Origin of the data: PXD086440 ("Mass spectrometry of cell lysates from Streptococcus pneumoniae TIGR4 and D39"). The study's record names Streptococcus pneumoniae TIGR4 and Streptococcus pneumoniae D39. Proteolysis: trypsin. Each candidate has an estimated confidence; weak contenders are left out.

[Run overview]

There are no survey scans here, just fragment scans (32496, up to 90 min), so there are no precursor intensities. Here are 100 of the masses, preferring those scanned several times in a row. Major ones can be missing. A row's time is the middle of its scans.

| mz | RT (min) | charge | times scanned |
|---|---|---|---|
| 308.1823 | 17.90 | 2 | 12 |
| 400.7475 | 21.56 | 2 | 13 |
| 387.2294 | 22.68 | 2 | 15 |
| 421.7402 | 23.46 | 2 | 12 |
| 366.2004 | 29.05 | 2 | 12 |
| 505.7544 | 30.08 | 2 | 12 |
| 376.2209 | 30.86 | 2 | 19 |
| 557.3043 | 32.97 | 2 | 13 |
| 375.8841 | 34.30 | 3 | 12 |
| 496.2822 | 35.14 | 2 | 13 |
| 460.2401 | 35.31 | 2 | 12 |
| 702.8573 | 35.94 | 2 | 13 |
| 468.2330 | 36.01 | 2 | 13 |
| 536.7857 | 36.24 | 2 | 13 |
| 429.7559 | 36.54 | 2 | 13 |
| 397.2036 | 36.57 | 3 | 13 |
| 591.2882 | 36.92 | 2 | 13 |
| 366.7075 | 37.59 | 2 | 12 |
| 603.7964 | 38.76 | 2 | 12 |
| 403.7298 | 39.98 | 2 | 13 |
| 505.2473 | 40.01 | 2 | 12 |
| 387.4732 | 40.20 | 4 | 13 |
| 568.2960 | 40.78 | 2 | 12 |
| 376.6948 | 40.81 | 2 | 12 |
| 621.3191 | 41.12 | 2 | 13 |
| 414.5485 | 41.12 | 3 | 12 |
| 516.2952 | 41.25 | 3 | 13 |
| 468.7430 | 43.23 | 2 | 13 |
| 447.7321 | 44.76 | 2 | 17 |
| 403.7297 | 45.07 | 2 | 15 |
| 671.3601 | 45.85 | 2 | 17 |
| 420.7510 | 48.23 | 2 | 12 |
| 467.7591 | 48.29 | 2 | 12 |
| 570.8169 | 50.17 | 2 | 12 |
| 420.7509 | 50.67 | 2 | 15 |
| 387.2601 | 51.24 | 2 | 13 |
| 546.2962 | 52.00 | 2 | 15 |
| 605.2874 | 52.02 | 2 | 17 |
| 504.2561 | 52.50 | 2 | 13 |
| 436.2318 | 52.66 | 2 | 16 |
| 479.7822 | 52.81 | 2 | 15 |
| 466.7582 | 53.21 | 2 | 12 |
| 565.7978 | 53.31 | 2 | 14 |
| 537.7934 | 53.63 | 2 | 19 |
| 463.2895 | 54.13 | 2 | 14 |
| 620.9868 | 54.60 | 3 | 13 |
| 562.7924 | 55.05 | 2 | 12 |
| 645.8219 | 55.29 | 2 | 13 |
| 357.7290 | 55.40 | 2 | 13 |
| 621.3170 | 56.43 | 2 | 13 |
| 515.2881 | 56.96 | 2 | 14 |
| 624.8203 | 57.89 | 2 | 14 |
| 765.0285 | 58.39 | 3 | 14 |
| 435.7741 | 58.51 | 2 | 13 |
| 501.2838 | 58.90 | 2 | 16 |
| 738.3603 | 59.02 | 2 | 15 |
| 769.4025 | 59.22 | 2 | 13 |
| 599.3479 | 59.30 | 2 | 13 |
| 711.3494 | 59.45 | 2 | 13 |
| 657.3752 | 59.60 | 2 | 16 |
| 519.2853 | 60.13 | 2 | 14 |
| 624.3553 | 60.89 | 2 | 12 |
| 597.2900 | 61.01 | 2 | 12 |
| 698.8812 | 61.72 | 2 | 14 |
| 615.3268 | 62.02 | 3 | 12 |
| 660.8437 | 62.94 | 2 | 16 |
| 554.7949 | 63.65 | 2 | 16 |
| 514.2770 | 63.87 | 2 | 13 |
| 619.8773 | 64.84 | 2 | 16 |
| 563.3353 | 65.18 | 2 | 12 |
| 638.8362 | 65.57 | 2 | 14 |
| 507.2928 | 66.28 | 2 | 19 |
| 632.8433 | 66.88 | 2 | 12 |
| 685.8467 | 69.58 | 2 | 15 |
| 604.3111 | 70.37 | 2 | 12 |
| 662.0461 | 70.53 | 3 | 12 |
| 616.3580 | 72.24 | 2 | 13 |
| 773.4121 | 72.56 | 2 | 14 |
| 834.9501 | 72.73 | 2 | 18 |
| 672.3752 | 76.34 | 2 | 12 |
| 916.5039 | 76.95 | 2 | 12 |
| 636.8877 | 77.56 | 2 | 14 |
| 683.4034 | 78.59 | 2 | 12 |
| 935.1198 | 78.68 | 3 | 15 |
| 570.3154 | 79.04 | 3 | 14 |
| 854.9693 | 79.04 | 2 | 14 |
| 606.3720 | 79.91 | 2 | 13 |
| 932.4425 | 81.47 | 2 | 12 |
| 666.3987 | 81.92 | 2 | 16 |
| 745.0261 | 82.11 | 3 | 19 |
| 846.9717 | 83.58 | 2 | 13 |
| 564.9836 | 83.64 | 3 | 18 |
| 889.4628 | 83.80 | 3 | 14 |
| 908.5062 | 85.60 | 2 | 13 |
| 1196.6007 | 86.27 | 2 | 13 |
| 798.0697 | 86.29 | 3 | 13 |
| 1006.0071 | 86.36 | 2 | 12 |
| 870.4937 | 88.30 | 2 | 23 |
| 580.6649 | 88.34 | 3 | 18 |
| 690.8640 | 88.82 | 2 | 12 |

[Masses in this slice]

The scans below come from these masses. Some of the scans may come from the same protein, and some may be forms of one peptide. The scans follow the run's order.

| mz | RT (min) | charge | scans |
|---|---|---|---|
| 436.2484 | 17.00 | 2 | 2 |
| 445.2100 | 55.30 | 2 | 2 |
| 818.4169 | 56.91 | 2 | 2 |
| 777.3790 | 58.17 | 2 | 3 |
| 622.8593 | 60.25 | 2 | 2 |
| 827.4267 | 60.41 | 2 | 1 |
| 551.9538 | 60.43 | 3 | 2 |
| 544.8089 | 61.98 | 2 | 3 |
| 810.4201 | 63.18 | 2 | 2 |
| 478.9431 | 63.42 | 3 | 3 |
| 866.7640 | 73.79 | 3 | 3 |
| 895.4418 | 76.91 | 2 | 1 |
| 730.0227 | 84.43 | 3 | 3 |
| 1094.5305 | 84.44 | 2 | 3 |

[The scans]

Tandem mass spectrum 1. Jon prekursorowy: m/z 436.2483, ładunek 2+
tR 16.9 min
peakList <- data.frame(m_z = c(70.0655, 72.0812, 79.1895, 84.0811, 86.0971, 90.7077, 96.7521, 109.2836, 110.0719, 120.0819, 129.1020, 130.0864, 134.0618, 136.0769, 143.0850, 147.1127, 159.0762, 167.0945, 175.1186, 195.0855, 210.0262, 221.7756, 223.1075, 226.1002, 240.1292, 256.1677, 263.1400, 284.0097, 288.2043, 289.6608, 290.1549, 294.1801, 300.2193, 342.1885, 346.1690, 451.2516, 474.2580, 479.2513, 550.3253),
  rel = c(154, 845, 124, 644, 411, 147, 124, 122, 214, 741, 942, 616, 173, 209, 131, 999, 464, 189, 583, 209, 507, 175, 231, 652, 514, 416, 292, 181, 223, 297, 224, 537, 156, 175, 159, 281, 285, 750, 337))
Candidate sequences: {"RGQHVFK": "85%", "something else": "15%"}
Fragment annotation:
y1: 147.1127
y2: 294.1801
b3: 342.1885
b4: 479.2513
b4^2+: 240.1292
b5^2+: 289.6608
y1-H2O: 129.1020
y1-NH3: 130.0864
a4: 451.2516
imm. V: 72.0812
imm. K-NH3: 84.0811
imm. H: 110.0719
imm. F: 120.0819

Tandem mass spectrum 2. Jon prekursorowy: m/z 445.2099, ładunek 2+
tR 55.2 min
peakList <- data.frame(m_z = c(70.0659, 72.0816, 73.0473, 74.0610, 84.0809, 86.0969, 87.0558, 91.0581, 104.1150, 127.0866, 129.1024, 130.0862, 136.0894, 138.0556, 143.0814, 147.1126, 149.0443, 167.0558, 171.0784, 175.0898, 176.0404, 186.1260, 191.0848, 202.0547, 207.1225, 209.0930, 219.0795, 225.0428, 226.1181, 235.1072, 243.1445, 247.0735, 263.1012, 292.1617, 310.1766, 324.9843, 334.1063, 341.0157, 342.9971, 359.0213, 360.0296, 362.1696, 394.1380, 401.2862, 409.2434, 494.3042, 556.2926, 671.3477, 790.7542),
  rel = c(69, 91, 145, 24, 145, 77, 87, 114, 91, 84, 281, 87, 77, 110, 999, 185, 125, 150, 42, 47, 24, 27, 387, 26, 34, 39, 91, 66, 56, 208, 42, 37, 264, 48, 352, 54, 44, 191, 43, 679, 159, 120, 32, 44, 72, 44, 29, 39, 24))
Candidate sequences: {"SMDFVYK": "99%"}
Fragment annotation:
y1: 147.1126
y2: 310.1766
y3: 409.2434
b2: 219.0795
b3: 334.1063
y1-H2O: 129.1024
y1-NH3: 130.0862
a2: 191.0848
int. DFV: 362.1696
imm. V: 72.0816
imm. K-NH3: 84.0809

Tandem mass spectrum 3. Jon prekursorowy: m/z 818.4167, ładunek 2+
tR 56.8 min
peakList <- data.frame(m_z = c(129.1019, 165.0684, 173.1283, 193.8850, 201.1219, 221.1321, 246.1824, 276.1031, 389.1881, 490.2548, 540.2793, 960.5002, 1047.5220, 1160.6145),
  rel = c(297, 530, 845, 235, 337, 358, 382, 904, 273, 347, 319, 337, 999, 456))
Candidate sequences: {"TVM[Oxidation]QLSGAQTIEDVK": "90%"}
Fragment annotation:
y2: 246.1824
y4: 490.2548
y9: 960.5002
y10: 1047.5220
y11: 1160.6145
b2: 201.1219
y1-H2O: 129.1019
a2: 173.1283
int. M[Oxidation]Q: 276.1031
int. M[Oxidation]QL: 389.1881

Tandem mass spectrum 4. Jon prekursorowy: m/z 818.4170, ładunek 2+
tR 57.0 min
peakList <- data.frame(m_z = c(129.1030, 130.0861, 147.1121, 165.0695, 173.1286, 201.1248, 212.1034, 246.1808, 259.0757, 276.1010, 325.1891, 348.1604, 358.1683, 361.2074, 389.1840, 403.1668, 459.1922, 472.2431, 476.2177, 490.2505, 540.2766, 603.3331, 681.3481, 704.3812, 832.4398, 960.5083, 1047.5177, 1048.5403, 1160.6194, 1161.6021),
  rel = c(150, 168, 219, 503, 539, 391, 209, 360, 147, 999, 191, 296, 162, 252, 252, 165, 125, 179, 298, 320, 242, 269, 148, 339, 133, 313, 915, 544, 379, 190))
Same precursor as scan 3 and at about the same time. Shared peaks include that scan's b2, y2, y4, y9, y10 and y11.
Candidate sequences: {"TVM[Oxidation]QLSGAQTIEDVK": "99%"}
Fragment annotation:
y1: 147.1121
y2: 246.1808
y3: 361.2074
y4: 490.2505
y5: 603.3331
y6: 704.3812
y7: 832.4398
y9: 960.5083
y10: 1047.5177
y11: 1160.6194
b2: 201.1248
b3: 348.1604
b4: 476.2177
y1-H2O: 129.1030
y1-NH3: 130.0861
y4-H2O: 472.2431
b4-NH3: 459.1922
a2: 173.1286
int. M[Oxidation]Q: 276.1010
int. M[Oxidation]QL: 389.1840

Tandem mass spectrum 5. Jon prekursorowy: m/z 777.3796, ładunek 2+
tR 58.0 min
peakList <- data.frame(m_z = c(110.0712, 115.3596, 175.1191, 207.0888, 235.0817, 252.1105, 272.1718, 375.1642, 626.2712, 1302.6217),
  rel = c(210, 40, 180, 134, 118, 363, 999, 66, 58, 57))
Candidate sequences: {"HNPYNPTFPVDPR": "90%"}
Fragment annotation:
y1: 175.1191
y2: 272.1718
y11: 1302.6217
b2: 252.1105
b5: 626.2712
b2-NH3: 235.0817
int. NPY: 375.1642
imm. H: 110.0712

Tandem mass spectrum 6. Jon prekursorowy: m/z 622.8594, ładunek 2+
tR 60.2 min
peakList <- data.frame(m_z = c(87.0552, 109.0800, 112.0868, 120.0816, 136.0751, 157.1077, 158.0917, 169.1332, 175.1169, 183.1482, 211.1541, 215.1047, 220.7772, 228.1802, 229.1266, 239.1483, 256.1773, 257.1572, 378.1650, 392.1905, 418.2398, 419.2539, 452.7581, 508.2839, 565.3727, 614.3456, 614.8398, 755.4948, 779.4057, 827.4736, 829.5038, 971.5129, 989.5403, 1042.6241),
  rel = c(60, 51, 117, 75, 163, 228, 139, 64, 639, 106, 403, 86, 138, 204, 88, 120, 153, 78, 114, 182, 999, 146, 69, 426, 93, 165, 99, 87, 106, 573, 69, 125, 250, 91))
Candidate sequences: {"RVPIVFDSGVR": "99%"}
Fragment annotation:
y1: 175.1169
y4: 418.2398
y7: 779.4057
y9: 989.5403
b2: 256.1773
b5: 565.3727
b7: 827.4736
b9: 971.5129
y1-H2O: 157.1077
y1-NH3: 158.0917
y2-NH3: 257.1572
b2-NH3: 239.1483
a2: 228.1802
prec-NH3^2+: 614.3456
imm. R-NH3: 112.0868
imm. F: 120.0816

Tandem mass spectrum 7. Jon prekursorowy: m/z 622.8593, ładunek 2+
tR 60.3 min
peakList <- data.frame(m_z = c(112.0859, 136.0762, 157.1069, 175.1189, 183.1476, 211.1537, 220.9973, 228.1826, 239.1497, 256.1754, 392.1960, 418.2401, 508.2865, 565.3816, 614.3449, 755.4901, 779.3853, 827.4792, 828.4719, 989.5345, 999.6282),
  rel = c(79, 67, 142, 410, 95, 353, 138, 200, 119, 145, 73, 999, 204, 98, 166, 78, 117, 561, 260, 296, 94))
Same precursor as scan 6 and at about the same time. The peaks in common include that scan's b2, b5, b7, y1, y4 and y9.
Candidate sequences: {"RVPIVFDSGVR": "90%"}
Fragment annotation:
y1: 175.1189
y4: 418.2401
y9: 989.5345
b2: 256.1754
b5: 565.3816
b7: 827.4792
y1-H2O: 157.1069
b2-NH3: 239.1497
a2: 228.1826
prec-NH3^2+: 614.3449
imm. R-NH3: 112.0859

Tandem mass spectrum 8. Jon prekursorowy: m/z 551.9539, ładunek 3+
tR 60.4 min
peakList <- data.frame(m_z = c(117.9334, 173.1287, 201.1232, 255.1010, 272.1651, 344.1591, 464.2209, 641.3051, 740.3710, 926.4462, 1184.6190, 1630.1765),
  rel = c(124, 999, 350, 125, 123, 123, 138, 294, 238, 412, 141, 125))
Candidate sequences: {"SLAAGASGIWVTNHGGR": "90%"}
Fragment annotation:
y6: 641.3051
y7: 740.3710
y8: 926.4462
b2: 201.1232
b3: 272.1651
a2: 173.1287

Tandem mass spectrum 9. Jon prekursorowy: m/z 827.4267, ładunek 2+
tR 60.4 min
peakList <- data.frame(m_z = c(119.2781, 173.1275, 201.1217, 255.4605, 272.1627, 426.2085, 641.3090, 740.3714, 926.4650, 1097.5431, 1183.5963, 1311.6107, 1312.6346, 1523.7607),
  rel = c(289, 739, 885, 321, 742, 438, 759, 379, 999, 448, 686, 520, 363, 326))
The same neutral mass as scan 8, in a different charge state and at about the same time. Recurring here: scan 8's b2, b3, y6, y7 and y8.
Candidate sequences: {"SLAAGASGIWVTNHGGR": "90%"}
Fragment annotation:
y6: 641.3090
y7: 740.3714
y8: 926.4650
y11: 1183.5963
b2: 201.1217
b3: 272.1627
a2: 173.1275

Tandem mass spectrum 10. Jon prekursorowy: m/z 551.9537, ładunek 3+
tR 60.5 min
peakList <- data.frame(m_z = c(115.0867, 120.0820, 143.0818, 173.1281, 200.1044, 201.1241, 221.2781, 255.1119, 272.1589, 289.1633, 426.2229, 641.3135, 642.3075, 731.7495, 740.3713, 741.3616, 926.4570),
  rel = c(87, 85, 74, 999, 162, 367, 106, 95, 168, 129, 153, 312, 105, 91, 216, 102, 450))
The same neutral mass as scan 9, in a different charge state and at about the same time. The peaks in common include scan 9's b2, b3, y6 and y8.
Candidate sequences: {"SLAAGASGIWVTNHGGR": "90%"}
Fragment annotation:
y3: 289.1633
y4: 426.2229
y6: 641.3135
y8: 926.4570
b2: 201.1241
b3: 272.1589
a2: 173.1281
int. AA-CO: 115.0867
int. AA: 143.0818
int. AAG: 200.1044

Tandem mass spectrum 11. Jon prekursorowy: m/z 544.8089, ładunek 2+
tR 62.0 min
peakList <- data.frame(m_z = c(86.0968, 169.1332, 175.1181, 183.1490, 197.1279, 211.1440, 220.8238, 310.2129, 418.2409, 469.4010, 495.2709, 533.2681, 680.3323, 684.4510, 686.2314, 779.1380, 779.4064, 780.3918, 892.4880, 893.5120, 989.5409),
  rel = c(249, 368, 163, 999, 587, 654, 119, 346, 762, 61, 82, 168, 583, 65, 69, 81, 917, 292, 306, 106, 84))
Relative to scan 7, this peptide measures about 156.10 Da lighter. Recurring here: that scan's y1, y4 and y9.
Candidate sequences: {"VPIVFDSGVR": "99%"}
Fragment annotation:
y1: 175.1181
y4: 418.2409
y5: 533.2681
y6: 680.3323
y7: 779.4064
y8: 892.4880
y9: 989.5409
y9^2+: 495.2709
b2: 197.1279
b3: 310.2129
a2: 169.1332
int. PI-CO: 183.1490
int. PI: 211.1440
imm. L/I: 86.0968

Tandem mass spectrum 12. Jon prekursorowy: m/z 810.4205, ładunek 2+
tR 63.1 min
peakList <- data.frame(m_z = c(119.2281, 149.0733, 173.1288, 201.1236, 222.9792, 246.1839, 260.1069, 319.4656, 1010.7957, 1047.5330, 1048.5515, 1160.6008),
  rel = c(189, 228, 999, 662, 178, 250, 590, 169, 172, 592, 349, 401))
Compared with scan 3, this peptide measures about 15.99 Da lighter. The peaks in common include that scan's b2, y2, y10 and y11.
Candidate sequences: {"TVMQLSGAQTIEDVK": "90%"}
Fragment annotation:
y2: 246.1839
y10: 1047.5330
y11: 1160.6008
b2: 201.1236
a2: 173.1288
int. MQ: 260.1069

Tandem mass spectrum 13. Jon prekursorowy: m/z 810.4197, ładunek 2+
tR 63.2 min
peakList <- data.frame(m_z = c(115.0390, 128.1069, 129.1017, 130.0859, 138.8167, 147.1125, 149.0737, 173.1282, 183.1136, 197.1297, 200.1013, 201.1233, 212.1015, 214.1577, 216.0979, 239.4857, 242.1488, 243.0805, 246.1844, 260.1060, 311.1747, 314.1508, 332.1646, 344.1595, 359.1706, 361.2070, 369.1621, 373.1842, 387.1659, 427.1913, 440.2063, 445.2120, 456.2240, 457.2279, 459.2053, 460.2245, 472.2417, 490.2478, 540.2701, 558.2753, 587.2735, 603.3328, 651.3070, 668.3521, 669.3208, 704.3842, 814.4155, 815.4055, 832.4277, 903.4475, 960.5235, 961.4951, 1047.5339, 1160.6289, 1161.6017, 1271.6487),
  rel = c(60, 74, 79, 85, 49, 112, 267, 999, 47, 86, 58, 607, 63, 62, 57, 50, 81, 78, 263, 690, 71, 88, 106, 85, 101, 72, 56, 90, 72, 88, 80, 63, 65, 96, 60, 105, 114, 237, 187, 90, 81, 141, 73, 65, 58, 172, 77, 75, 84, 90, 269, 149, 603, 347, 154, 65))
Same precursor as scan 12 and at about the same time. Recurring here: scan 12's b2, y2 and y10.
Candidate sequences: {"TVMQLSGAQTIEDVK": "99%"}
Fragment annotation:
y1: 147.1125
y2: 246.1844
y3: 361.2070
y4: 490.2478
y5: 603.3328
y6: 704.3842
y7: 832.4277
y10: 1047.5339
y11: 1160.6289
b2: 201.1233
b3: 332.1646
b4: 460.2245
y1-H2O: 129.1017
y1-NH3: 130.0859
y4-H2O: 472.2417
y7-H2O: 814.4155
y7-NH3: 815.4055
y12-NH3: 1271.6487
b2-H2O: 183.1136
b3-H2O: 314.1508
a2: 173.1282
int. AQ: 200.1013
int. SGA: 216.0979
int. QL: 242.1488
int. MQ: 260.1060
int. SGAQ: 344.1595
int. IEDV: 457.2279
int. TIED: 459.2053

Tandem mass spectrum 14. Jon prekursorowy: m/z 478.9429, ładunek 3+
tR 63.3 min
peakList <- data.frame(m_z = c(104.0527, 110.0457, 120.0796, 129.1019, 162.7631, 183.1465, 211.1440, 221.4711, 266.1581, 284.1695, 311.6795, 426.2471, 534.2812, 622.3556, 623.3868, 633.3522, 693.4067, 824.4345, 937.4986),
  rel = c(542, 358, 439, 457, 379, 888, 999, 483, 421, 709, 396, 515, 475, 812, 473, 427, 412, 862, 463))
Candidate sequences: {"LSSPIIMAPVAAHK": "90%"}
Fragment annotation:
y2: 284.1695
y4: 426.2471
y6: 622.3556
y6^2+: 311.6795
y7: 693.4067
y8: 824.4345
y1-H2O: 129.1019
y2-H2O: 266.1581
imm. M: 104.0527

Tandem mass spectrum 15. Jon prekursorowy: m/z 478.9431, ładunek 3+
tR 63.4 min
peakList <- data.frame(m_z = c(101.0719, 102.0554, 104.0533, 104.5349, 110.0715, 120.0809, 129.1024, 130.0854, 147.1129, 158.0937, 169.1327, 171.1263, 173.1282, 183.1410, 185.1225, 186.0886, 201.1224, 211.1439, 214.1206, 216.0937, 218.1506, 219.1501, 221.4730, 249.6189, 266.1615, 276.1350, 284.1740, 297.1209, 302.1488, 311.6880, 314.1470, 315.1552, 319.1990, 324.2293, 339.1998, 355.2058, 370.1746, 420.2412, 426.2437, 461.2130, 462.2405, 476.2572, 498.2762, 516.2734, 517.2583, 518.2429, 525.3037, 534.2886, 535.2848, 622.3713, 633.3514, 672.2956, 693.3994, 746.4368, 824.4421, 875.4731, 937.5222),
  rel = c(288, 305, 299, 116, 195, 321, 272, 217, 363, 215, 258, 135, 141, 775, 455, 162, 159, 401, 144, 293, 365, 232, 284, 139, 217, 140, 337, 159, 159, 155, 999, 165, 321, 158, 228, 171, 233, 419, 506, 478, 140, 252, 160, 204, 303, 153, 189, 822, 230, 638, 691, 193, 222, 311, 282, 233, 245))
Same precursor as scan 14 and at about the same time. Recurring here: scan 14's y2, y4, y6^2+, y7 and y8.
Candidate sequences: {"LSSPIIMAPVAAHK": "99%"}
Fragment annotation:
y1: 147.1129
y2: 284.1740
y3: 355.2058
y4: 426.2437
y6: 622.3713
y6^2+: 311.6880
y7: 693.3994
y8: 824.4421
y9: 937.5222
b2: 201.1224
y1-H2O: 129.1024
y1-NH3: 130.0854
y2-H2O: 266.1615
a2: 173.1282
int. PII: 324.2293
int. APVA: 339.1998
int. PVAAH: 476.2572
imm. M: 104.0533
imm. H: 110.0715
Probable second peptide in the scan: NAQFVELVNTTAK, charge 3, m/z 478.92; its peaks: b2 186.0886, y2 218.1506, b3 314.1470, y3 319.1990, y4 420.2412, b4 461.2130, y5 534.2886, y6 633.3514, y7 746.4368

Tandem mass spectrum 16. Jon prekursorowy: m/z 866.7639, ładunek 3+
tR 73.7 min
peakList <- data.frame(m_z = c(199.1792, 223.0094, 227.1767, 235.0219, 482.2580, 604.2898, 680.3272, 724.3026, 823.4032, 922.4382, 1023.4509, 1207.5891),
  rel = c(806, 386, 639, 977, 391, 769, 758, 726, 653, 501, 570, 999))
Candidate sequences: {"LIVPHTLC[Carbamidomethyl]DVENPSTEIEFAGEK": "60%", "something else": "40%"}
Fragment annotation:
y6: 680.3272
y11: 1207.5891
y11^2+: 604.2898
b2: 227.1767
a2: 199.1792

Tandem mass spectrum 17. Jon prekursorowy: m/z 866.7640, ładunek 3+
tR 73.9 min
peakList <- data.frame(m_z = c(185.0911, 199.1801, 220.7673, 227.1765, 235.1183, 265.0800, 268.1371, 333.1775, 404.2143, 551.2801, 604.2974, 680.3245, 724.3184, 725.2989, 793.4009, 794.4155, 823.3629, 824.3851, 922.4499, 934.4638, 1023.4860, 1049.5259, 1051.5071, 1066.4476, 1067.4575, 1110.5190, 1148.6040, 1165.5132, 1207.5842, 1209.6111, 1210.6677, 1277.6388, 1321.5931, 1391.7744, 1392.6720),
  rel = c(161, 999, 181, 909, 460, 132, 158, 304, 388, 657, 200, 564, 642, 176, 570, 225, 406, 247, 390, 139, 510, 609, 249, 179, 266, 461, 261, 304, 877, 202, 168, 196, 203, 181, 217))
Candidate sequences: {"LIVPHTLC[Carbamidomethyl]DVENPSTEIEFAGEK": "99%"}
Fragment annotation:
y3: 333.1775
y4: 404.2143
y5: 551.2801
y6: 680.3245
y7: 793.4009
y8: 922.4499
y9: 1023.4860
y10: 1110.5190
y11: 1207.5842
y11^2+: 604.2974
b2: 227.1765
b9: 1049.5259
b10: 1148.6040
b11: 1277.6388
y15-NH3^2+: 824.3851
a2: 199.1801
int. PS: 185.0911
int. PH: 235.1183

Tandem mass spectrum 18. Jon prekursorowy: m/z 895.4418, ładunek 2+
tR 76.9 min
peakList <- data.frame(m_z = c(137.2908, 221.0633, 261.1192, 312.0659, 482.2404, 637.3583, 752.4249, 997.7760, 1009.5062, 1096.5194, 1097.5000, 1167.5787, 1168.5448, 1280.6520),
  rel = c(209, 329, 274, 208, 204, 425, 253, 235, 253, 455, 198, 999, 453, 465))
Candidate sequences: {"AAFGYIASGAEDTFTLR": "90%"}
Fragment annotation:
y5: 637.3583
y9: 1009.5062
y10: 1096.5194
y11: 1167.5787
y12: 1280.6520

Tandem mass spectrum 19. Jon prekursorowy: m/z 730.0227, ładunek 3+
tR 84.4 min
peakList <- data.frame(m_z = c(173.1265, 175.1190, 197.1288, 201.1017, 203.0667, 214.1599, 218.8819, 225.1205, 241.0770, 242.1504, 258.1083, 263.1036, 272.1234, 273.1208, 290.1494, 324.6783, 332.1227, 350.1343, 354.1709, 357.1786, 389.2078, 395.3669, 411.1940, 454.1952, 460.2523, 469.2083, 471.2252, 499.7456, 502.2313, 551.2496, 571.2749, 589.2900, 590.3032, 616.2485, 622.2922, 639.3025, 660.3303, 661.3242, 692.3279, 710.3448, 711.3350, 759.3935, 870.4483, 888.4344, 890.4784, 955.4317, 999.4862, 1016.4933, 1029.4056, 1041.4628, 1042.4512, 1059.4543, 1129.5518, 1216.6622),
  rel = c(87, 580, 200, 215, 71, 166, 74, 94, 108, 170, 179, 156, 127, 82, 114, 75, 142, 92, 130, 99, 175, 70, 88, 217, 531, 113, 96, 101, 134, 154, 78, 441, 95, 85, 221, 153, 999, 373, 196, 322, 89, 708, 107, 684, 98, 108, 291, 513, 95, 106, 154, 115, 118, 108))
Candidate sequences: {"QIDGGPAAFDSLQEVAEAVDR": "99%"}
Fragment annotation:
y1: 175.1190
y2: 290.1494
y3: 389.2078
y4: 460.2523
y5: 589.2900
y6: 660.3303
y7: 759.3935
y8: 888.4344
y9: 1016.4933
b2: 242.1504
b3: 357.1786
b5: 471.2252
b7: 639.3025
b8: 710.3448
b11: 1059.4543
y2-NH3: 273.1208
y5-H2O: 571.2749
y8-H2O: 870.4483
y9-NH3: 999.4862
y9-H2O^2+: 499.7456
b2-NH3: 225.1205
b5-NH3: 454.1952
b6-NH3: 551.2496
b7-NH3: 622.2922
b8-H2O: 692.3279
b10-NH3: 955.4317
b11-H2O: 1041.4628
b11-NH3: 1042.4512
int. DS: 203.0667
int. QE: 258.1083
int. FD: 263.1036
int. AEA: 272.1234
int. FDS-H2O: 332.1227
int. FDS: 350.1343
int. PAAFD: 502.2313

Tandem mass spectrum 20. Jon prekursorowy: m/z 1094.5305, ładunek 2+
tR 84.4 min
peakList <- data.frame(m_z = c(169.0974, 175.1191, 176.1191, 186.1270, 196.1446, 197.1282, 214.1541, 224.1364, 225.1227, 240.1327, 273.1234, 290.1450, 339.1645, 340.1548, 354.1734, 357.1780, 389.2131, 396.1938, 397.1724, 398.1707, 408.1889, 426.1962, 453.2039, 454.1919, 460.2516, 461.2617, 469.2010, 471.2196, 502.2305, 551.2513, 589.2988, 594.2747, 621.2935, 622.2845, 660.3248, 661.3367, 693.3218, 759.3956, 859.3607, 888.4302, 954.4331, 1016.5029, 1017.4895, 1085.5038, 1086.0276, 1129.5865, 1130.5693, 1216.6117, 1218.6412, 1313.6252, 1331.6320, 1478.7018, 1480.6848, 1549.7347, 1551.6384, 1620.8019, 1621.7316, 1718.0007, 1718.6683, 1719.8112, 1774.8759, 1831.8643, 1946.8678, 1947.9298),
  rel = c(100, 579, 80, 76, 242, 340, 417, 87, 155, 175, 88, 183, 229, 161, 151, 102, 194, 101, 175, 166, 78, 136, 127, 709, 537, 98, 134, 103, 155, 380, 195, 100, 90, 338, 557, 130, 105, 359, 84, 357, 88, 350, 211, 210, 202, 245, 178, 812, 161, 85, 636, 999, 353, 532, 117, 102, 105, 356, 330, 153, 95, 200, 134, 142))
Same neutral mass as scan 19, in a different charge state and at about the same time. Shared peaks include that scan's y2, y3, y4, y5, y6, y7, y8 and y9.
Candidate sequences: {"QIDGGPAAFDSLQEVAEAVDR": "99%"}
Fragment annotation:
y1: 175.1191
y2: 290.1450
y3: 389.2131
y4: 460.2516
y5: 589.2988
y6: 660.3248
y7: 759.3956
y8: 888.4302
y9: 1016.5029
y10: 1129.5865
y11: 1216.6117
y12: 1331.6320
y13: 1478.7018
y14: 1549.7347
y15: 1620.8019
y17: 1774.8759
y18: 1831.8643
b3: 357.1780
b5: 471.2196
y2-NH3: 273.1234
y12-H2O: 1313.6252
b2-H2O: 224.1364
b2-NH3: 225.1227
b3-H2O: 339.1645
b3-NH3: 340.1548
b4-H2O: 396.1938
b4-NH3: 397.1724
b5-H2O: 453.2039
b5-NH3: 454.1919
b6-NH3: 551.2513
b7-H2O: 621.2935
b7-NH3: 622.2845
b8-NH3: 693.3218
b10-H2O: 954.4331
a2: 214.1541
prec-H2O^2+: 1085.5038
prec-NH3^2+: 1086.0276
int. PA: 169.0974
int. PAA: 240.1327
int. PAAFD: 502.2305

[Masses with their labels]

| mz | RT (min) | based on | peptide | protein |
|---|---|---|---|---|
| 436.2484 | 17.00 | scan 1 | RGQHVFK | lctO |
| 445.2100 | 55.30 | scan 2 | SMDFVYK | lctO |
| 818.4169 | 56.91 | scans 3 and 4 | TVM[Oxidation]QLSGAQTIEDVK | lctO |
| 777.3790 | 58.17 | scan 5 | HNPYNPTFPVDPR | lctO |
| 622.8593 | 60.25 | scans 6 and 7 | RVPIVFDSGVR | lctO |
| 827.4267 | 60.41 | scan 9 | SLAAGASGIWVTNHGGR | lctO |
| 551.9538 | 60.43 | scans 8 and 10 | SLAAGASGIWVTNHGGR | lctO |
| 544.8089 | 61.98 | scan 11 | VPIVFDSGVR | lctO |
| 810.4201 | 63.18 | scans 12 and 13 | TVMQLSGAQTIEDVK | lctO |
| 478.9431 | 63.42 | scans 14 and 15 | LSSPIIMAPVAAHK | lctO |
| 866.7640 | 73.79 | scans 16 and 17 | LIVPHTLC[Carbamidomethyl]DVENPSTEIEFAGEK | lctO |
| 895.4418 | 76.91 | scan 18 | AAFGYIASGAEDTFTLR | lctO |
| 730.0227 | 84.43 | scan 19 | QIDGGPAAFDSLQEVAEAVDR | lctO |
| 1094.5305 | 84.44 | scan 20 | QIDGGPAAFDSLQEVAEAVDR | lctO |

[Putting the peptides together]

- Scans 1, 2, 3, 4, 5, 6, 7, 8, 9, 10, 11, 12, 13, 14, 15, 17, 18, 19 and 20: 11 peptides of L-lactate oxidase (lctO, A0A0H2ZRA5). These scans cover residues 31-47, 57-93, 204-210, 246-301, 341-355 and 361-373 of its 378 residues. Scan 16 may belong here too.